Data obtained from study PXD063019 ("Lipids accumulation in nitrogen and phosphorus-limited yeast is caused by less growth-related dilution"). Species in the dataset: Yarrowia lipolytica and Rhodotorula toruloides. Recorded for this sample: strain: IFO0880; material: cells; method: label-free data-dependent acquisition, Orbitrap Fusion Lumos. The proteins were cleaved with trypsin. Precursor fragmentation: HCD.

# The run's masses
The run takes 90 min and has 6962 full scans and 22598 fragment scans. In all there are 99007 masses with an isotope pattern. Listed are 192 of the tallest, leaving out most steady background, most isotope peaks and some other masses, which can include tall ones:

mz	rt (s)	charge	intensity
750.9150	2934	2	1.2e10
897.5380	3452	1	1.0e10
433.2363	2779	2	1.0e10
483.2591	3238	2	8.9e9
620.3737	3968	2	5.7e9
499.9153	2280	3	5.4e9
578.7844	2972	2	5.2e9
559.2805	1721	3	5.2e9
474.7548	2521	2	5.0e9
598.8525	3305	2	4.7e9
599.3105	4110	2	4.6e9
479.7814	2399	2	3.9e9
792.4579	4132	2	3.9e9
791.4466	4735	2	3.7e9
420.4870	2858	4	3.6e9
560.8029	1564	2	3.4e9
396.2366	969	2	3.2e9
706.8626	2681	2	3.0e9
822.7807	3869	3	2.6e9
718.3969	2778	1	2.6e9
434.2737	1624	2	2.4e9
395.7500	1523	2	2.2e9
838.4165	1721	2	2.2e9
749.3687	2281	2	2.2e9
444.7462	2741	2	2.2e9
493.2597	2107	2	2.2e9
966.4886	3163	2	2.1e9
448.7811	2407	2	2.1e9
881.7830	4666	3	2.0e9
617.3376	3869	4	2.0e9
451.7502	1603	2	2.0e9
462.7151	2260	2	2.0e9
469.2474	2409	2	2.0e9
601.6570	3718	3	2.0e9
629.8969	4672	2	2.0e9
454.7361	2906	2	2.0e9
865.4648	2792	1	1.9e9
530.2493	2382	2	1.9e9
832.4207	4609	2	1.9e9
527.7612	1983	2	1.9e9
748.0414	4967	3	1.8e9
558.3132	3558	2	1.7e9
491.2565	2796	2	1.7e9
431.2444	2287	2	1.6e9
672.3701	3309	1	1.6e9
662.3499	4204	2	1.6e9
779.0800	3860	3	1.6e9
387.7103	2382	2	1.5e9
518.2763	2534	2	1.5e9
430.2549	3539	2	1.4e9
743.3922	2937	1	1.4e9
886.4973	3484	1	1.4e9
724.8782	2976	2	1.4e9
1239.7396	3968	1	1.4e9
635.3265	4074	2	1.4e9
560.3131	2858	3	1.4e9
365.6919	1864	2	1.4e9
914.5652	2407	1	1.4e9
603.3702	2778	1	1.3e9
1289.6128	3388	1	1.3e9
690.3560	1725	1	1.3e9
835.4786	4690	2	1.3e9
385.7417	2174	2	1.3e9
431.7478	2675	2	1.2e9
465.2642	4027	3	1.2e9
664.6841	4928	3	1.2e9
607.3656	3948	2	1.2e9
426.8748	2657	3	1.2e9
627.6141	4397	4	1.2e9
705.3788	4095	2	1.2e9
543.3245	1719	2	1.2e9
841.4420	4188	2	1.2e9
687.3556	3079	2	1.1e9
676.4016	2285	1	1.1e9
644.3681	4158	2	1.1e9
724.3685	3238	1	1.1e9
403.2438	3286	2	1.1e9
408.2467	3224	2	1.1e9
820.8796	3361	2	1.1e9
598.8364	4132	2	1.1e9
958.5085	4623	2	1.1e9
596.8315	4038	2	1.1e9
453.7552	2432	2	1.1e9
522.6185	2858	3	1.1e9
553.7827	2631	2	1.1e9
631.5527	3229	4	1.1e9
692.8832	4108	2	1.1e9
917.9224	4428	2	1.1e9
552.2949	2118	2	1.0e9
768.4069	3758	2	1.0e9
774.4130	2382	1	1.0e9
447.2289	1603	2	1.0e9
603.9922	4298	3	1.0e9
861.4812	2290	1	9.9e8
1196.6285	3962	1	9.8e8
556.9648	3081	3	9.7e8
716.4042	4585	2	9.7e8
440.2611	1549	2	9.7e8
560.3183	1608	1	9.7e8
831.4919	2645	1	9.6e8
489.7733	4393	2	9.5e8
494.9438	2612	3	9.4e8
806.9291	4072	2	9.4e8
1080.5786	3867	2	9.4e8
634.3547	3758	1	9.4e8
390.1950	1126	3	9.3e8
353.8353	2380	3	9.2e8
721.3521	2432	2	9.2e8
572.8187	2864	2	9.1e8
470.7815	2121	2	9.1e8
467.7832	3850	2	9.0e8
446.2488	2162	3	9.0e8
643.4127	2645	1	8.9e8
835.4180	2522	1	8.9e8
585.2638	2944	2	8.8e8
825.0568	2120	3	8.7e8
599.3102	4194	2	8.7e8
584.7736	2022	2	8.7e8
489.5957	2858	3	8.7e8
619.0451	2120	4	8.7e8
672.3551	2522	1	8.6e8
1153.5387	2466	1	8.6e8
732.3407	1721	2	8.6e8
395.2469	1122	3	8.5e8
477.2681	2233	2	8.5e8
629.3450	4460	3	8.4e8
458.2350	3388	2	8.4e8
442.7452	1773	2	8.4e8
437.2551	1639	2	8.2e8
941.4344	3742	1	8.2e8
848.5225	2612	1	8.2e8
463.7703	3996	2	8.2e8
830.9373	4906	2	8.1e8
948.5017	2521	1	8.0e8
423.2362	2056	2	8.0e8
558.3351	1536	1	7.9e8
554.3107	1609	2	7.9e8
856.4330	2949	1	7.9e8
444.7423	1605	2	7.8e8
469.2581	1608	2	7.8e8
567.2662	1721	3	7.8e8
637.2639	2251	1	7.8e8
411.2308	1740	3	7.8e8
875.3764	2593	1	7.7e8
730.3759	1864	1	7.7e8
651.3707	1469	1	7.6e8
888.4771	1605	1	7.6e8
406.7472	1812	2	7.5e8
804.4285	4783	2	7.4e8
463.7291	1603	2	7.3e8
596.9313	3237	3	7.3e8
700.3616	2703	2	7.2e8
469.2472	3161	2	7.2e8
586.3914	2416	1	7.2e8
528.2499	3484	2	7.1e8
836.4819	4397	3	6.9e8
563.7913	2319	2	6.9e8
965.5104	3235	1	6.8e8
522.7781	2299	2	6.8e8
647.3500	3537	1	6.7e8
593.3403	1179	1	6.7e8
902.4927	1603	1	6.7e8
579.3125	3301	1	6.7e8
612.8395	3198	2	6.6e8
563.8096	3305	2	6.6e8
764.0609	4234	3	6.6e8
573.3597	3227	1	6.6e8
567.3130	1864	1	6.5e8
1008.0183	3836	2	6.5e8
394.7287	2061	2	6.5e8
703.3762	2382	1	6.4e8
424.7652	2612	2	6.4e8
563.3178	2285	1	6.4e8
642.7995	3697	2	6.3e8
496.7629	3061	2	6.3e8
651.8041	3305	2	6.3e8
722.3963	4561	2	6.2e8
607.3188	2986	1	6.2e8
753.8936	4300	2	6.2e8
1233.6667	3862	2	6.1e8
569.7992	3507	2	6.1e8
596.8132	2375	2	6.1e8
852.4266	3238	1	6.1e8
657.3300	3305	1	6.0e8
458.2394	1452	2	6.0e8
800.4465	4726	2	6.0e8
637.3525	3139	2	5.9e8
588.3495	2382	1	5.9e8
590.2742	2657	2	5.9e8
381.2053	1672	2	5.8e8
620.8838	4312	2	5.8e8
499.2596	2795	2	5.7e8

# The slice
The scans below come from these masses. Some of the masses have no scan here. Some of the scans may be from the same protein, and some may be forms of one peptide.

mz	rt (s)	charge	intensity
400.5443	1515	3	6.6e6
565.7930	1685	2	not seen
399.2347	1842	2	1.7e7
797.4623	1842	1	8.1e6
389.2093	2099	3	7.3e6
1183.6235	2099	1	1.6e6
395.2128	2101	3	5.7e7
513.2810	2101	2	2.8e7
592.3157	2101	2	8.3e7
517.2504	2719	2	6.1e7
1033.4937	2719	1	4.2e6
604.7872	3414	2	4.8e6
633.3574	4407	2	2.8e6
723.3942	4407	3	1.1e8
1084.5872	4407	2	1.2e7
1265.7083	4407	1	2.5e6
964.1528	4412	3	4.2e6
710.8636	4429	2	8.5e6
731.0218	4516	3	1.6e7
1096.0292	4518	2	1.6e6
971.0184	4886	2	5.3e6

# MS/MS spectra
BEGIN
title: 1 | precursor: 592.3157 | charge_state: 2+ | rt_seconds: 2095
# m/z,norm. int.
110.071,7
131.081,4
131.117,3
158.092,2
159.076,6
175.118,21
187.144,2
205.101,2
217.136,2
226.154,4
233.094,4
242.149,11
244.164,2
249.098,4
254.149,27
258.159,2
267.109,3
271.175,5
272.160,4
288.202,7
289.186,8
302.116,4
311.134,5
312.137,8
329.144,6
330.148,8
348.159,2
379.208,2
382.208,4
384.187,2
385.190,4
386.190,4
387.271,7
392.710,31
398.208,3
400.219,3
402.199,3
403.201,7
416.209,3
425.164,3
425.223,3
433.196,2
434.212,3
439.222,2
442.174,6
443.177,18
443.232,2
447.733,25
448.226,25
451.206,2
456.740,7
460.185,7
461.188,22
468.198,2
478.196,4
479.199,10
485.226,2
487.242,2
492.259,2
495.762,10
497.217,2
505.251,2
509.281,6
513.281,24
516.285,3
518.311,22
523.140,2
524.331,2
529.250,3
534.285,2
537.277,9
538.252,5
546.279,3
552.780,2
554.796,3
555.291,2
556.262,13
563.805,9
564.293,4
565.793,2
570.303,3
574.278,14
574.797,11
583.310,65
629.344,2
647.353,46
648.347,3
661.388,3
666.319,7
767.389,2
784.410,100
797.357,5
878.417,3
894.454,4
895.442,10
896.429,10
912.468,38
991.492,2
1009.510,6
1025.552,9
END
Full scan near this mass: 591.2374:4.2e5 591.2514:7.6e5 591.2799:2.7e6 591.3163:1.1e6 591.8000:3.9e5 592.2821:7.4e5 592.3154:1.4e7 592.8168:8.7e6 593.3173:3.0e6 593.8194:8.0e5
Assignment: GTLQHEMVIR 99%
Labelled peaks:
110.071 → Imm-H
131.081 → a2
158.092 → y1-NH3
159.076 → b2
175.118 → y1
242.149 → int. LQ
244.164 → a3
249.098 → int. HE-H2O
254.149 → b3-H2O
267.109 → int. HE
271.175 → y2-NH3
272.160 → b3
288.202 → y2
379.208 → int. LQH
382.208 → b4-H2O
387.271 → y3
392.710 → y6++
400.219 → b4
447.733 → y7-H2O++
448.226 → y7-NH3++
456.740 → y7++
497.217 → int. HEMV
509.281 → a5
513.281 → y8++
518.311 → y4
537.277 → b5
554.796 → y9-H2O++
555.291 → y9-NH3++
563.805 → y9++
583.310 → precursor-H2O++
629.344 → y5-H2O
647.353 → y5
666.319 → b6
767.389 → y6-NH3
784.410 → y6
797.357 → b7
878.417 → b8-H2O
894.454 → y7-H2O
895.442 → y7-NH3
896.429 → b8
912.468 → y7
991.492 → b9-H2O
1009.510 → b9
1025.552 → y8

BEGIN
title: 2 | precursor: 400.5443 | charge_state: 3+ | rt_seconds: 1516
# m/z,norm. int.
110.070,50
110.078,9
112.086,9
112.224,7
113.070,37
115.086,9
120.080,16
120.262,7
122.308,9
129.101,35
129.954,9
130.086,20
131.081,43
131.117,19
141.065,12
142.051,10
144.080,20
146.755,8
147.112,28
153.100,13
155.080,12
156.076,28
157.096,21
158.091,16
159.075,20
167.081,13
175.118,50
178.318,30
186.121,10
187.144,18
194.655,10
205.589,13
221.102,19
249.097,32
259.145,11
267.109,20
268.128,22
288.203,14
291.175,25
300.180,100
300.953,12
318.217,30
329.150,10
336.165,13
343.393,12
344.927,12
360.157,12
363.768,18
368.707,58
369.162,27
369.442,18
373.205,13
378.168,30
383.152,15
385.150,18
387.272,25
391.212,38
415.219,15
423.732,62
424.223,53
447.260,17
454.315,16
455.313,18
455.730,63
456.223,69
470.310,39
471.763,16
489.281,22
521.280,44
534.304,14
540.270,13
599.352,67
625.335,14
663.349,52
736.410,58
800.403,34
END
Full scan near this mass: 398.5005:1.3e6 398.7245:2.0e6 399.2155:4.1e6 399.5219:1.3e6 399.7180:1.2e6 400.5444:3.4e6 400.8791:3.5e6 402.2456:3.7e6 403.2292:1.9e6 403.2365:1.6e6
Compared with scan 1, this peptide measures about 15.99 Da heavier. Shared peaks include scan 1's b2, y1, y2 and y3. Moved by the same mass, divided by the ion's charge: that scan's y4 to 534.304, y5 to 663.349, y6 to 800.403, y8++ to 521.280.
Assignment: GTLQHEM(ox)VIR 99%
Labelled peaks:
110.070 → Imm-H
112.086 → Imm-R-NH3
131.081 → a2
141.065 → b2-H2O
158.091 → y1-NH3
159.075 → b2
175.118 → y1
259.145 → y4-NH3++
288.203 → y2
387.272 → y3
455.730 → y7-H2O++
456.223 → y7-NH3++
470.310 → y4-CH4SO
489.281 → y8-CH4SO++
521.280 → y8++
534.304 → y4
599.352 → y5-CH4SO
663.349 → y5
736.410 → y6-CH4SO
800.403 → y6

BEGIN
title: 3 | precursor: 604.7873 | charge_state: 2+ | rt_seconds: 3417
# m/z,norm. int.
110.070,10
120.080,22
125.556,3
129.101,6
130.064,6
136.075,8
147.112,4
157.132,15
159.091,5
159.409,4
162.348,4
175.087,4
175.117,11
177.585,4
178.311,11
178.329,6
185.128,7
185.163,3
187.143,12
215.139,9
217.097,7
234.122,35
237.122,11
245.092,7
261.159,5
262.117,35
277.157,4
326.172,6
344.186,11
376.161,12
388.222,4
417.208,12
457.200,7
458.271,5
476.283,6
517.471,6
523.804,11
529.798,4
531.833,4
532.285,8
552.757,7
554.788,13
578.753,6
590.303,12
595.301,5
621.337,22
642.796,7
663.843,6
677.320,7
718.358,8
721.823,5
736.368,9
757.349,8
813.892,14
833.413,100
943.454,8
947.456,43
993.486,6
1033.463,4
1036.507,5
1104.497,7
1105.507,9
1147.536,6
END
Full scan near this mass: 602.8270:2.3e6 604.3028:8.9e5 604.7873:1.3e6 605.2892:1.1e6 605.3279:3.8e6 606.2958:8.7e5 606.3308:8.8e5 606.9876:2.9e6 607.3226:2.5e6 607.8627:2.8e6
Assignment: NFNPDAFVER 99%
Labelled peaks:
120.080 → Imm-F
175.117 → y1
234.122 → a2
245.092 → b2-NH3
262.117 → b2
376.161 → b3
417.208 → y7++
532.285 → y4-H2O
621.337 → y5
718.358 → y6-H2O
736.368 → y6
833.413 → y7
947.456 → y8

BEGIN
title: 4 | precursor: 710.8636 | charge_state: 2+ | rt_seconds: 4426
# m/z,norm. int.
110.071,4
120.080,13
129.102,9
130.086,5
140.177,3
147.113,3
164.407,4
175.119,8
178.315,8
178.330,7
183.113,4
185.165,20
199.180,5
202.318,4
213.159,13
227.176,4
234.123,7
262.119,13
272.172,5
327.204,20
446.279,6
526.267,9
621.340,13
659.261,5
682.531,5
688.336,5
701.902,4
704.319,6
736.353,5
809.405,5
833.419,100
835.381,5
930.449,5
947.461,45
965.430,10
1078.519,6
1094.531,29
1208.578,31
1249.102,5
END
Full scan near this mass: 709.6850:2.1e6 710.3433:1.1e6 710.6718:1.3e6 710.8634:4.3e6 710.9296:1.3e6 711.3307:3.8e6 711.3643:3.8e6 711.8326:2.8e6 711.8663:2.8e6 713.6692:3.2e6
Against scan 3, the neutral mass is about 212.15 Da heavier. Shared peaks include that scan's y1, y5, y6, y7 and y8.
Assignment: VLNFNPDAFVER 99%
Labelled peaks:
120.080 → Imm-F
175.119 → y1
185.165 → a2
213.159 → b2
234.123 → int. NF-CO
262.119 → int. NF
327.204 → b3
621.340 → y5
736.353 → y6
833.419 → y7
930.449 → y8-NH3
947.461 → y8
1094.531 → y9
1208.578 → y10

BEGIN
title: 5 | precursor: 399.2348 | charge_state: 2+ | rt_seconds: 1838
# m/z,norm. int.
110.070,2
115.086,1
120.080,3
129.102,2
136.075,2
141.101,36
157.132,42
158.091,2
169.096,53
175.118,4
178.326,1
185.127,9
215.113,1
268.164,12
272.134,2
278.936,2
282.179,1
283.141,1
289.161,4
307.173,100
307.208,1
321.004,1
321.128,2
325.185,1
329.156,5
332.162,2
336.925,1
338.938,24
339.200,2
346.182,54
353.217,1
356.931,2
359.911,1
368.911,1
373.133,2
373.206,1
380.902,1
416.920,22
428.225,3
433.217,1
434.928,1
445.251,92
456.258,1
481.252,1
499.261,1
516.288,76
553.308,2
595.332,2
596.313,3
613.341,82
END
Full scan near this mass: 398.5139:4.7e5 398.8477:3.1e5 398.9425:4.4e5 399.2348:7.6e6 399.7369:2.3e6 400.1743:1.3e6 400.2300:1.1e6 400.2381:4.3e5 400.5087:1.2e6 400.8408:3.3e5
Assignment: ALPAVGGGR 98%
Labelled peaks:
141.101 → int. PA-CO
157.132 → a2
158.091 → y1-NH3
169.096 → int. PA
175.118 → y1
185.127 → b2
215.113 → y2-NH3
268.164 → int. PAV
272.134 → y3-NH3
282.179 → b3
289.161 → y3
307.173 → y7++
325.185 → int. PAVG
329.156 → y4-NH3
346.182 → y4
353.217 → b4
428.225 → y5-NH3
445.251 → y5
499.261 → y6-NH3
516.288 → y6
596.313 → y7-NH3
613.341 → y7

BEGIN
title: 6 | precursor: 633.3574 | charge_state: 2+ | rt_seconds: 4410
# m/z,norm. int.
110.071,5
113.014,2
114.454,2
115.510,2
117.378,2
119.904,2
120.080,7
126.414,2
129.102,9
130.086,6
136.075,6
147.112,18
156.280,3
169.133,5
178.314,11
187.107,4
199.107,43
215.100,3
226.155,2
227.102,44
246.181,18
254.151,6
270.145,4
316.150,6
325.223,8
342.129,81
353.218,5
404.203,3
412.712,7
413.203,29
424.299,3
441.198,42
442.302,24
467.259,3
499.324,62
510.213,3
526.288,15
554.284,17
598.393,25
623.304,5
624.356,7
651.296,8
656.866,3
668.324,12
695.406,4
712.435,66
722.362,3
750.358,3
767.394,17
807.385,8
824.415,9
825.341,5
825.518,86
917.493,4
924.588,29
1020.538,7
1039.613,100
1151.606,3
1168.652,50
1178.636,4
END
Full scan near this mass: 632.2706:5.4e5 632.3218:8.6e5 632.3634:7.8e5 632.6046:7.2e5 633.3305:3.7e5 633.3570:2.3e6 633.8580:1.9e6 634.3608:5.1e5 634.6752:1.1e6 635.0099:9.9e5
Assignment: PEDVLNVGPVVK 99%
Labelled peaks:
129.102 → y1-H2O
130.086 → y1-NH3
147.112 → y1
199.107 → a2
227.102 → b2
246.181 → y2
254.151 → int. VGP
342.129 → b3
353.218 → int. VGPV
413.203 → a4
441.198 → b4
442.302 → y4
499.324 → y5
526.288 → a5
554.284 → b5
598.393 → y6
624.356 → precursor-H2O++
651.296 → b6-NH3
668.324 → b6
695.406 → y7-NH3
712.435 → y7
767.394 → b7
807.385 → b8-NH3
824.415 → b8
825.518 → y8
924.588 → y9
1020.538 → b10
1039.613 → y10
1168.652 → y11

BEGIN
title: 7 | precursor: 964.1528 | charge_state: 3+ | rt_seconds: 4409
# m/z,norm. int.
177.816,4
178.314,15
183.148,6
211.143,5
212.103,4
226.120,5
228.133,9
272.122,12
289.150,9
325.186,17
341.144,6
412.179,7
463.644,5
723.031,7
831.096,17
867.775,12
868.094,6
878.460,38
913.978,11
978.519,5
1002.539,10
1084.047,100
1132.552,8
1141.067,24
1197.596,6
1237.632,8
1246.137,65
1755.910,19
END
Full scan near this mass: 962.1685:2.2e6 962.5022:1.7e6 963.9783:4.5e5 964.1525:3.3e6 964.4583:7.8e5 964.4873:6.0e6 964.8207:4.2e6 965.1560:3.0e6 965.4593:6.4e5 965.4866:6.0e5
Assignment: GDVQPLNPNEAPAAH(ox)TFIHNNLLYTK 30%
Labelled peaks:
183.148 → int. PL-CO
211.143 → int. PL
212.103 → int. NP
226.120 → int. QP
228.133 → int. VQ
272.122 → b3
325.186 → int. VQP
341.144 → int. PNE
412.179 → int. PNEA
878.460 → y15++
913.978 → y16++
1002.539 → y8
1084.047 → y19++
1132.552 → y20-NH3++
1141.067 → y20++
1237.632 → y22-NH3++
1246.137 → y22++
1755.910 → y15

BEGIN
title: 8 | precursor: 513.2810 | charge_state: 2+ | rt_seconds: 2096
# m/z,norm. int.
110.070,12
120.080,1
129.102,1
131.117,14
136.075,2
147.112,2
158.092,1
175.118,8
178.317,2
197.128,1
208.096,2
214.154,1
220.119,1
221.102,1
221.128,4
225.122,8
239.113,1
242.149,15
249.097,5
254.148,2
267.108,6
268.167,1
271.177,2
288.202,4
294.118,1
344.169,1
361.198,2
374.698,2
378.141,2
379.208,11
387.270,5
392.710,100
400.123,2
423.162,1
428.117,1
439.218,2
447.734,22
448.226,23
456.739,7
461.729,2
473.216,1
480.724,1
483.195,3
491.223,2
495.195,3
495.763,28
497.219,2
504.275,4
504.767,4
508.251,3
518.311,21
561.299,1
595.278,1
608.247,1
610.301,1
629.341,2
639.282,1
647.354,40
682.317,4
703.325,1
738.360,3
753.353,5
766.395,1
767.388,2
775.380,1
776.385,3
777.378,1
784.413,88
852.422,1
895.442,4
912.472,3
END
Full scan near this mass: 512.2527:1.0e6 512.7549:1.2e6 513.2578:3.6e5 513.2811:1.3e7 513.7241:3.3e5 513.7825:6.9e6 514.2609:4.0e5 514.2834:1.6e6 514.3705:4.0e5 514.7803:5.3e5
Against scan 1, this peptide measures about 158.07 Da lighter. The two peak together, so the shorter may have broken off the longer in the ion source. Shared peaks include that scan's y2, y3, y4, y5, y6, y6++, y7 and y7++. Shifted by that mass: that scan's b4 to 242.149 (b2 here), b5 to 379.208 (b3 here), b6 to 508.251 (b4 here), b8 to 738.360 (b6 here).
Assignment: LQHEMVIR 99%
Labelled peaks:
110.070 → Imm-H
158.092 → y1-NH3
175.118 → y1
214.154 → a2
225.122 → b2-NH3
239.113 → int. HE-CO
242.149 → b2
249.097 → int. HE-H2O
267.108 → int. HE
271.177 → y2-NH3
288.202 → y2
361.198 → b3-H2O
379.208 → b3
387.270 → y3
392.710 → y6++
447.734 → y7-H2O++
448.226 → y7-NH3++
456.739 → y7++
491.223 → b4-NH3
497.219 → int. HEMV
504.275 → precursor-H2O++
504.767 → precursor-NH3++
508.251 → b4
518.311 → y4
629.341 → y5-H2O
647.354 → y5
738.360 → b6
766.395 → y6-H2O
767.388 → y6-NH3
784.413 → y6
895.442 → y7-NH3
912.472 → y7

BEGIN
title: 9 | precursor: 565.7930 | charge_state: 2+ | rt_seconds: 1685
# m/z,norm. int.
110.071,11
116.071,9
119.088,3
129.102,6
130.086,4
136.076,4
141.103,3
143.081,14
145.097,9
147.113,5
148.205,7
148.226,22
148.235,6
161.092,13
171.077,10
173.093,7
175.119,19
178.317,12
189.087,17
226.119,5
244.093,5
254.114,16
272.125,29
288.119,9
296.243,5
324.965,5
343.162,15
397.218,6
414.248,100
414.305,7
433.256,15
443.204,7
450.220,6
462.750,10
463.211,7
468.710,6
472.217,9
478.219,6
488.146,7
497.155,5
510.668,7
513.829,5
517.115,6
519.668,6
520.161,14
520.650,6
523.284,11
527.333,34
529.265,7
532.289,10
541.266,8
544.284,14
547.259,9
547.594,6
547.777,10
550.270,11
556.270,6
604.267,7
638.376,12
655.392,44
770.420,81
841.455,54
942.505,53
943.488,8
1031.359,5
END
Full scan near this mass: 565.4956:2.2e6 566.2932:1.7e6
Assignment: STTADQLPAAR 99%
Labelled peaks:
143.081 → int. AA
145.097 → int. TA-CO
161.092 → a2
171.077 → b2-H2O
173.093 → int. TA
175.119 → y1
189.087 → b2
244.093 → int. DQ
272.125 → b3-H2O
288.119 → int. TAD
343.162 → b4-H2O
397.218 → y4-NH3
414.248 → y4
462.750 → y9-H2O++
527.333 → y5
655.392 → y6
770.420 → y7
841.455 → y8
942.505 → y9

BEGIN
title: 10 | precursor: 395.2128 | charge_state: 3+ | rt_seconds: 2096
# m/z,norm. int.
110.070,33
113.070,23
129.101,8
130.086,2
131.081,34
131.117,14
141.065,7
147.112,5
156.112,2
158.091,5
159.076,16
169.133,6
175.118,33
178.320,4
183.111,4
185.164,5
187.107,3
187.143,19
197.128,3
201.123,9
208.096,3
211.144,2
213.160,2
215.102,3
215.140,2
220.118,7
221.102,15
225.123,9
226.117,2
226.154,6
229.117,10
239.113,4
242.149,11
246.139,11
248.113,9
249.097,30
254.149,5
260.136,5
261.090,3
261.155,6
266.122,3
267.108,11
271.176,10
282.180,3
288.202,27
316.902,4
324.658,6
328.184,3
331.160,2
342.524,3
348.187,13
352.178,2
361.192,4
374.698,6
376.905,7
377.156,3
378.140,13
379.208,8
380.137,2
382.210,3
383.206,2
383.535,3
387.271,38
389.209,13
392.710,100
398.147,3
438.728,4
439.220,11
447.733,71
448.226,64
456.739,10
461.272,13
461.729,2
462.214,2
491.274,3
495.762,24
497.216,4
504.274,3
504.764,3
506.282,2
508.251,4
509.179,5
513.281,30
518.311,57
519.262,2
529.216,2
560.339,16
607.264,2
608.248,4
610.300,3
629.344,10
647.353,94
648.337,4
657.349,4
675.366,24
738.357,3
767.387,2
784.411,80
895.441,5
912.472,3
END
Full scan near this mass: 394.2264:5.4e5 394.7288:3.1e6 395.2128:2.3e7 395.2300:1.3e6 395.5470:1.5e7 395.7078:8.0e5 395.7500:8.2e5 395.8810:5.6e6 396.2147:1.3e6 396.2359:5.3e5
The same neutral mass as scan 1, at another charge and at about the same time. The peaks in common include that scan's y3, y4, y5, y6, y6++, y7, y7++ and y8++.
Assignment: GTLQHEMVIR 99%
Labelled peaks:
110.070 → Imm-H
131.081 → a2
141.065 → b2-H2O
158.091 → y1-NH3
159.076 → b2
175.118 → y1
185.164 → int. VI-CO
187.143 → int. TL-CO
197.128 → int. TL-H2O
213.160 → int. VI
215.140 → int. TL
239.113 → int. HE-CO
242.149 → int. LQ
249.097 → int. HE-H2O
254.149 → b3-H2O
260.136 → b5-H2O++
261.090 → int. EM
266.122 → int. QH
267.108 → int. HE
271.176 → y2-NH3
288.202 → y2
324.658 → b6-H2O++
342.524 → y8+++
379.208 → int. LQH
380.137 → int. HEM-H2O
382.210 → b4-H2O
387.271 → y3
389.209 → precursor-H2O+++
392.710 → y6++
398.147 → int. HEM
447.733 → y7-H2O++
448.226 → y7-NH3++
456.739 → y7++
497.216 → int. HEMV
504.274 → y8-H2O++
504.764 → y8-NH3++
508.251 → int. LQHE
513.281 → y8++
518.311 → y4
519.262 → b5-H2O
629.344 → y5-H2O
647.353 → y5
767.387 → y6-NH3
784.411 → y6
895.441 → y7-NH3
912.472 → y7
Likely also present: IDVLSNK, 2+, precursor 394.73. Ions: y1 147.112, b2 229.117, y2 261.155, b3 328.184, y3 348.187, y4 461.272, y5 560.339, y6 675.366

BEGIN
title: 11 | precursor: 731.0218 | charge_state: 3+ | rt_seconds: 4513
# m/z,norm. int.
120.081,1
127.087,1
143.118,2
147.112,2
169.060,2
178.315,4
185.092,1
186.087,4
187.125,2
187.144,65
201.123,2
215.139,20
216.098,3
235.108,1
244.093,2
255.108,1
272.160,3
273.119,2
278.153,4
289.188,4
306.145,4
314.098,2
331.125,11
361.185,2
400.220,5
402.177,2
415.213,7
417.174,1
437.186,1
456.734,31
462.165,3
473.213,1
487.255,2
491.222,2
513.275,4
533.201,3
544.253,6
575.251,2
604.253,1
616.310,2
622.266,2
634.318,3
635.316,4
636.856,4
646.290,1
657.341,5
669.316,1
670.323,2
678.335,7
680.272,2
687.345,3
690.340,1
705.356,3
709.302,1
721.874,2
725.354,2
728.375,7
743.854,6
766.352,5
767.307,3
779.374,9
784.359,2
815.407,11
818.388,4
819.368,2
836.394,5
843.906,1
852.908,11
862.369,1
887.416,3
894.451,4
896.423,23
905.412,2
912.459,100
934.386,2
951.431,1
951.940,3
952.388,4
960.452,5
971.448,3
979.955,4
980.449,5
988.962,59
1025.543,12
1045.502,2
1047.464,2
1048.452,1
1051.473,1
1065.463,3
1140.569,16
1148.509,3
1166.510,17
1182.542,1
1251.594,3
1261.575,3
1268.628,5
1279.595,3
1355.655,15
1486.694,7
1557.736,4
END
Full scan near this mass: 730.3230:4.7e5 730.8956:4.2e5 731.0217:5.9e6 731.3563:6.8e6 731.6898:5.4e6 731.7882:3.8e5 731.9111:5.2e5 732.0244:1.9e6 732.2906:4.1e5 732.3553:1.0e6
Assignment: TLGQSFAMSQDLPSALEHMK 99%
Labelled peaks:
120.081 → Imm-F
147.112 → y1
185.092 → int. PS
186.087 → int. GQ
187.144 → a2
215.139 → b2
216.098 → int. QS
235.108 → int. SF
244.093 → int. QD
255.108 → int. GQS-H2O
272.160 → b3
273.119 → int. GQS
278.153 → y2
306.145 → int. SFA
331.125 → int. SQD
400.220 → b4
415.213 → y3
437.186 → int. SFAM
456.734 → y8++
462.165 → int. MSQD
487.255 → b5
513.275 → y9++
544.253 → y4
616.310 → b6-H2O
634.318 → b6
635.316 → int. PSALEH
657.341 → y5
678.335 → y12++
687.345 → b7-H2O
705.356 → b7
728.375 → y6
743.854 → y13++
779.374 → y14++
815.407 → y7
818.388 → b8-H2O
819.368 → b8-NH3
836.394 → b8
843.906 → y15-H2O++
852.908 → y15++
887.416 → y16-H2O++
894.451 → y8-H2O
896.423 → y16++
905.412 → b9-H2O
912.459 → y8
951.940 → y17-NH3++
960.452 → y17++
979.955 → y18-H2O++
980.449 → y18-NH3++
988.962 → y18++
1025.543 → y9
1045.502 → y19++
1140.569 → y10
1148.509 → b11-H2O
1166.510 → b11
1251.594 → y11-NH3
1261.575 → b12-H2O
1268.628 → y11
1279.595 → b12
1355.655 → y12
1486.694 → y13
1557.736 → y14

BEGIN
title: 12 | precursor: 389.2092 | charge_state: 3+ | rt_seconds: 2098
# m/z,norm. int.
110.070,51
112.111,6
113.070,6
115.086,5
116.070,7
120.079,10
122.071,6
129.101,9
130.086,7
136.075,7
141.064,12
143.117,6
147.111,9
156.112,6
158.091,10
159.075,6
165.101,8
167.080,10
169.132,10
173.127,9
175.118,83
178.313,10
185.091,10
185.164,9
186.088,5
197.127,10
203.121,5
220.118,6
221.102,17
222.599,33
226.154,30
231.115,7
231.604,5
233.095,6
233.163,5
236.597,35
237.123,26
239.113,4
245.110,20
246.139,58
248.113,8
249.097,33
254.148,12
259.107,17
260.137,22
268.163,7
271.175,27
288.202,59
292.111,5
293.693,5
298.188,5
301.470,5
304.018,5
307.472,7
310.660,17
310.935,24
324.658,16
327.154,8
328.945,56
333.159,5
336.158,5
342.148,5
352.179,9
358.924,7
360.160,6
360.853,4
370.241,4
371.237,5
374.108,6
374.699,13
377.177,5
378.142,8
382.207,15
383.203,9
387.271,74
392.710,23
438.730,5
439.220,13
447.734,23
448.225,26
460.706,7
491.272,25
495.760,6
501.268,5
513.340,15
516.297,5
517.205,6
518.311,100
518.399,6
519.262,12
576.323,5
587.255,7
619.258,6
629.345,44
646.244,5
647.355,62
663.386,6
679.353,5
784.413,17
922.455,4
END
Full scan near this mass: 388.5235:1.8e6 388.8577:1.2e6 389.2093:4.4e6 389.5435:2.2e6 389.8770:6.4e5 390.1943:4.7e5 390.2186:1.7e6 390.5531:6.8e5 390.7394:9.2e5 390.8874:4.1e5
Assignment: GT(-h2o)LQHEMVIR 25%
Labelled peaks:
110.070 → Imm-H
113.070 → a2
141.064 → b2
158.091 → y1-NH3
169.132 → int. T(-h2o)L-CO
175.118 → y1
197.127 → int. T(-h2o)L
203.121 → int. MV-CO
226.154 → a3
231.115 → int. MV
254.148 → b3
260.137 → b5++
271.175 → y2-NH3
288.202 → y2
324.658 → b6++
342.148 → int. EMV-H2O
360.160 → int. EMV
370.241 → y3-NH3
382.207 → b4
383.203 → precursor-H2O+++
387.271 → y3
392.710 → y6++
447.734 → y7-H2O++
448.225 → y7-NH3++
491.272 → a5
518.311 → y4
519.262 → b5
629.345 → y5-H2O
647.355 → y5
784.413 → y6

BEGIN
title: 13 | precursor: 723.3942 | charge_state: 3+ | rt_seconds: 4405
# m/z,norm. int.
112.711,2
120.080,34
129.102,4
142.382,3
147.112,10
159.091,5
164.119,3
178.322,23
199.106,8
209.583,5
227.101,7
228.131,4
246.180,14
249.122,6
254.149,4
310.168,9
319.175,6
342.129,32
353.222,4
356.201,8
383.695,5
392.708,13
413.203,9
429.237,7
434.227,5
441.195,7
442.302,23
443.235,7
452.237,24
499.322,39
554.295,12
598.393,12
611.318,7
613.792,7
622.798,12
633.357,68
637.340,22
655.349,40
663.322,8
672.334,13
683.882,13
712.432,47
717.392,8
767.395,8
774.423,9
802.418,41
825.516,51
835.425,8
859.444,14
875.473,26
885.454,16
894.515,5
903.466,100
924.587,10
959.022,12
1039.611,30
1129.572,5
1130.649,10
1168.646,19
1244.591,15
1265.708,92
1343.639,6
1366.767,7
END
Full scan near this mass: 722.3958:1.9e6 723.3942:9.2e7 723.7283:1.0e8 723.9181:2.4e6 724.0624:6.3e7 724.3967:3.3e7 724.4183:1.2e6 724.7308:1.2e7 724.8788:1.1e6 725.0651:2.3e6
Compared with scan 6, the neutral mass is about 902.46 Da heavier. The two peak together, so the shorter may have broken off the longer in the ion source. Shared peaks include scan 6's y4, y5, y6, y7, y8, y9, y10 and y11. Shifted by that mass: that scan's b2 to 1129.572 (b11 here), b3 to 1244.591 (b12 here), b4 to 1343.639 (b13 here).
Assignment: ARGAPTTFTPEDVLNVGPVVK 99%
Labelled peaks:
120.080 → Imm-F
129.102 → y1-H2O
147.112 → y1
199.106 → int. PT
227.101 → int. PE
246.180 → y2
249.122 → int. TF
254.149 → int. VGP
319.175 → b7-H2O++
342.129 → int. PED
356.201 → b4
392.708 → b8-H2O++
441.195 → int. PEDV
442.302 → y4
443.235 → b9-H2O++
452.237 → b9++
499.322 → y5
554.295 → b6
598.393 → y6
613.792 → b12-H2O++
622.798 → b12++
633.357 → y12++
637.340 → b7-H2O
655.349 → b7
663.322 → b13-H2O++
672.334 → b13++
683.882 → y13++
712.432 → y7
717.392 → precursor-H2O+++
774.423 → a8
802.418 → b8
825.516 → y8
835.425 → b16++
875.473 → a9
885.454 → b9-H2O
903.466 → b9
924.587 → y9
1039.611 → y10
1129.572 → b11
1168.646 → y11
1244.591 → b12
1265.708 → y12
1343.639 → b13
1366.767 → y13

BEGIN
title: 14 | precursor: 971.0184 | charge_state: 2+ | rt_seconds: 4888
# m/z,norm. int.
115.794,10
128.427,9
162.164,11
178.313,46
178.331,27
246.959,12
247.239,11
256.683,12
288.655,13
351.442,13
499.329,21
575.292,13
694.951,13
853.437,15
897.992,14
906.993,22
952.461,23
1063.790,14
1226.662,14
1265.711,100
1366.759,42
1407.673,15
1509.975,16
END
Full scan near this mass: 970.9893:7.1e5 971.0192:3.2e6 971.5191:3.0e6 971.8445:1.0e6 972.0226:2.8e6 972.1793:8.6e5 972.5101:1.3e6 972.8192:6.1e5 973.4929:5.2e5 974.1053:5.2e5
Compared with scan 13, the neutral mass is about 227.14 Da lighter. Shared peaks include scan 13's y5, y12 and y13.
Assignment: GAPTTFTPEDVLNVGPVVK 60%
Labelled peaks:
499.329 → y5
897.992 → y17-H2O++
906.993 → y17++
1265.711 → y12
1366.759 → y13

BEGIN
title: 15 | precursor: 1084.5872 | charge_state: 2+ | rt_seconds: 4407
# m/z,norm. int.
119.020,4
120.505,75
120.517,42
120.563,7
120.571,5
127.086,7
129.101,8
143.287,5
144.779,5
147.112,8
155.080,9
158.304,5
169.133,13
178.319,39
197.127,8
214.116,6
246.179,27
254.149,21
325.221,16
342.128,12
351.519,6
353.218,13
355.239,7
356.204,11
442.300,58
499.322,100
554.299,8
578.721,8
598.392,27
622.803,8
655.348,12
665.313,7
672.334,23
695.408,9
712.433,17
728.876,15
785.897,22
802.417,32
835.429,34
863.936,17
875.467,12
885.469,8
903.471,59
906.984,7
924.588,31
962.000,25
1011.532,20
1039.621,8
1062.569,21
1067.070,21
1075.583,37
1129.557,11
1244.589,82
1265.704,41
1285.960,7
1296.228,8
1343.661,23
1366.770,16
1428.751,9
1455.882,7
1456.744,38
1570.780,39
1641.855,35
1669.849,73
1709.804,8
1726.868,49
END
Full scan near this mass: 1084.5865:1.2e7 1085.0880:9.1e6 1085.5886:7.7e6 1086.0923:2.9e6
Same neutral mass as scan 13, in a different charge state and at about the same time. Recurring here: that scan's y4, y5, y6, y7, y9, y10, y12 and y13.
Assignment: ARGAPTTFTPEDVLNVGPVVK 99%
Labelled peaks:
127.086 → int. GP-CO
129.101 → y1-H2O
147.112 → y1
155.080 → int. GP
169.133 → int. PV-CO
197.127 → int. PV
214.116 → int. NV
246.179 → y2
254.149 → int. VGP
342.128 → int. PED
353.218 → int. VGPV
356.204 → b4
442.300 → y4
499.322 → y5
554.299 → b6
598.392 → y6
622.803 → b12++
655.348 → b7
672.334 → b13++
695.408 → y7-NH3
712.433 → y7
728.876 → b14++
785.897 → b15++
802.417 → b8
835.429 → b16++
863.936 → b17++
875.467 → a9
885.469 → b9-H2O
903.471 → b9
906.984 → y17++
924.588 → y9
962.000 → b19++
1011.532 → b20++
1039.621 → y10
1075.583 → precursor-H2O++
1129.557 → b11
1244.589 → b12
1265.704 → y12
1343.661 → b13
1366.770 → y13
1428.751 → a14
1456.744 → b14
1570.780 → b15
1641.855 → a16
1669.849 → b16
1726.868 → b17

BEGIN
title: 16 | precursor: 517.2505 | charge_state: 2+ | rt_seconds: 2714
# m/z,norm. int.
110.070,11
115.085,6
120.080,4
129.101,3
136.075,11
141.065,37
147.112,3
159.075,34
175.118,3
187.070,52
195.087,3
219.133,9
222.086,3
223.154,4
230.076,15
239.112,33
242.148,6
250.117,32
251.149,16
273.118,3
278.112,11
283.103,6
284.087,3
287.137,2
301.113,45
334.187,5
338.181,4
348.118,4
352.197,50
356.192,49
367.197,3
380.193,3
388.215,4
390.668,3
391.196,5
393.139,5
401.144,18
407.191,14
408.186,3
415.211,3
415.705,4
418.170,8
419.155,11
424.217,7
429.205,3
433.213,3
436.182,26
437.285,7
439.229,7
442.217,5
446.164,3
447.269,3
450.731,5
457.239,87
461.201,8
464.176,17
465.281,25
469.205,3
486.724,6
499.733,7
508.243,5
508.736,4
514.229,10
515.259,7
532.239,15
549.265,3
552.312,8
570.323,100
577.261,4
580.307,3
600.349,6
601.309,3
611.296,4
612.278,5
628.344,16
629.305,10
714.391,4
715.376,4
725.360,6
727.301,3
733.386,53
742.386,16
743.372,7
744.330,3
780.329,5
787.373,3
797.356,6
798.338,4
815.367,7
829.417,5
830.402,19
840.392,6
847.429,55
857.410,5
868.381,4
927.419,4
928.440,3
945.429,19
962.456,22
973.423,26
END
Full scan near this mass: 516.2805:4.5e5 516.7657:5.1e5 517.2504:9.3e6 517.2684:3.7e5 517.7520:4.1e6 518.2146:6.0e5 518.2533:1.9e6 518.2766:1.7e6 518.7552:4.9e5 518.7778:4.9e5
Assignment: ADNYLTHLS 99%
Labelled peaks:
110.070 → Imm-H
136.075 → Imm-Y
159.075 → a2
187.070 → b2
219.133 → y2
223.154 → int. HL-CO
230.076 → int. DN
239.112 → int. TH
250.117 → int. NY-CO
251.149 → int. HL
273.118 → a3
278.112 → int. NY
283.103 → b3-H2O
284.087 → b3-NH3
301.113 → b3
334.187 → int. LTH-H2O
338.181 → y3-H2O
352.197 → int. LTH
356.192 → y3
367.197 → y6++
391.196 → int. NYL
393.139 → int. DNY
408.186 → b7++
415.211 → y7-H2O++
415.705 → y7-NH3++
424.217 → y7++
436.182 → a4
439.229 → y4-H2O
446.164 → b4-H2O
457.239 → y4
464.176 → b4
465.281 → int. LTHL
508.243 → precursor-H2O++
508.736 → precursor-NH3++
515.259 → int. YLTH
549.265 → a5
552.312 → y5-H2O
570.323 → y5
577.261 → b5
715.376 → y6-H2O
733.386 → y6
787.373 → a7
797.356 → b7-H2O
798.338 → b7-NH3
815.367 → b7
829.417 → y7-H2O
830.402 → y7-NH3
847.429 → y7
945.429 → y8-NH3
962.456 → y8

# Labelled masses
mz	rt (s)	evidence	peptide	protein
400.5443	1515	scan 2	GTLQHEM(ox)VIR	Clu domain-containing protein (A0A0K3C7H3)
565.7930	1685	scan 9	STTADQLPAAR	Clu domain-containing protein (A0A0K3C7H3)
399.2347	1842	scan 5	ALPAVGGGR	Clu domain-containing protein (A0A0K3C7H3)
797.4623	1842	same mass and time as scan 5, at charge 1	ALPAVGGGR	Clu domain-containing protein (A0A0K3C7H3)
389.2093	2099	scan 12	GT(-h2o)LQHEMVIR (only a guess)	Clu domain-containing protein (A0A0K3C7H3), if the peptide is right
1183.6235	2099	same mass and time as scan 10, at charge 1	GTLQHEMVIR	Clu domain-containing protein (A0A0K3C7H3)
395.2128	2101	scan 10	GTLQHEMVIR	Clu domain-containing protein (A0A0K3C7H3)
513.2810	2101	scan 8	LQHEMVIR	Clu domain-containing protein (A0A0K3C7H3)
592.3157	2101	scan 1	GTLQHEMVIR	Clu domain-containing protein (A0A0K3C7H3)
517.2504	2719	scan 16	ADNYLTHLS	Clu domain-containing protein (A0A0K3C7H3)
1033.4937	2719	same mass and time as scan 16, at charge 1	ADNYLTHLS	Clu domain-containing protein (A0A0K3C7H3)
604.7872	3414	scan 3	NFNPDAFVER	Clu domain-containing protein (A0A0K3C7H3)
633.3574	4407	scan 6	PEDVLNVGPVVK	Clu domain-containing protein (A0A0K3C7H3)
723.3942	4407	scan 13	ARGAPTTFTPEDVLNVGPVVK	Clu domain-containing protein (A0A0K3C7H3)
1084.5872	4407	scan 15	ARGAPTTFTPEDVLNVGPVVK	Clu domain-containing protein (A0A0K3C7H3)
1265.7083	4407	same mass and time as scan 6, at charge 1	PEDVLNVGPVVK	Clu domain-containing protein (A0A0K3C7H3)
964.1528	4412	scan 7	GDVQPLNPNEAPAAH(ox)TFIHNNLLYTK (only a guess)	Clu domain-containing protein (A0A0K3C7H3), if the peptide is right
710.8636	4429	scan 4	VLNFNPDAFVER	Clu domain-containing protein (A0A0K3C7H3)
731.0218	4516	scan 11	TLGQSFAMSQDLPSALEHMK	Clu domain-containing protein (A0A0K3C7H3)
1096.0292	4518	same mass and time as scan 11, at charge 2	TLGQSFAMSQDLPSALEHMK	Clu domain-containing protein (A0A0K3C7H3)
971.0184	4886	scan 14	GAPTTFTPEDVLNVGPVVK (uncertain)	Clu domain-containing protein (A0A0K3C7H3), if the peptide is right

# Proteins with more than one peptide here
- Scans 1, 2, 3, 4, 5, 6, 8, 9, 10, 11, 13, 15 and 16: 10 peptides of Clu domain-containing protein (FGENESH: predicted gene_2.689, A0A0K3C7H3). These scans cover residues 301-309, 464-474, 855-866, 968-977, 1136-1156, 1387-1406 and 1454-1462 of its 1531 residues. Scans 7, 12 and 14 may belong here too.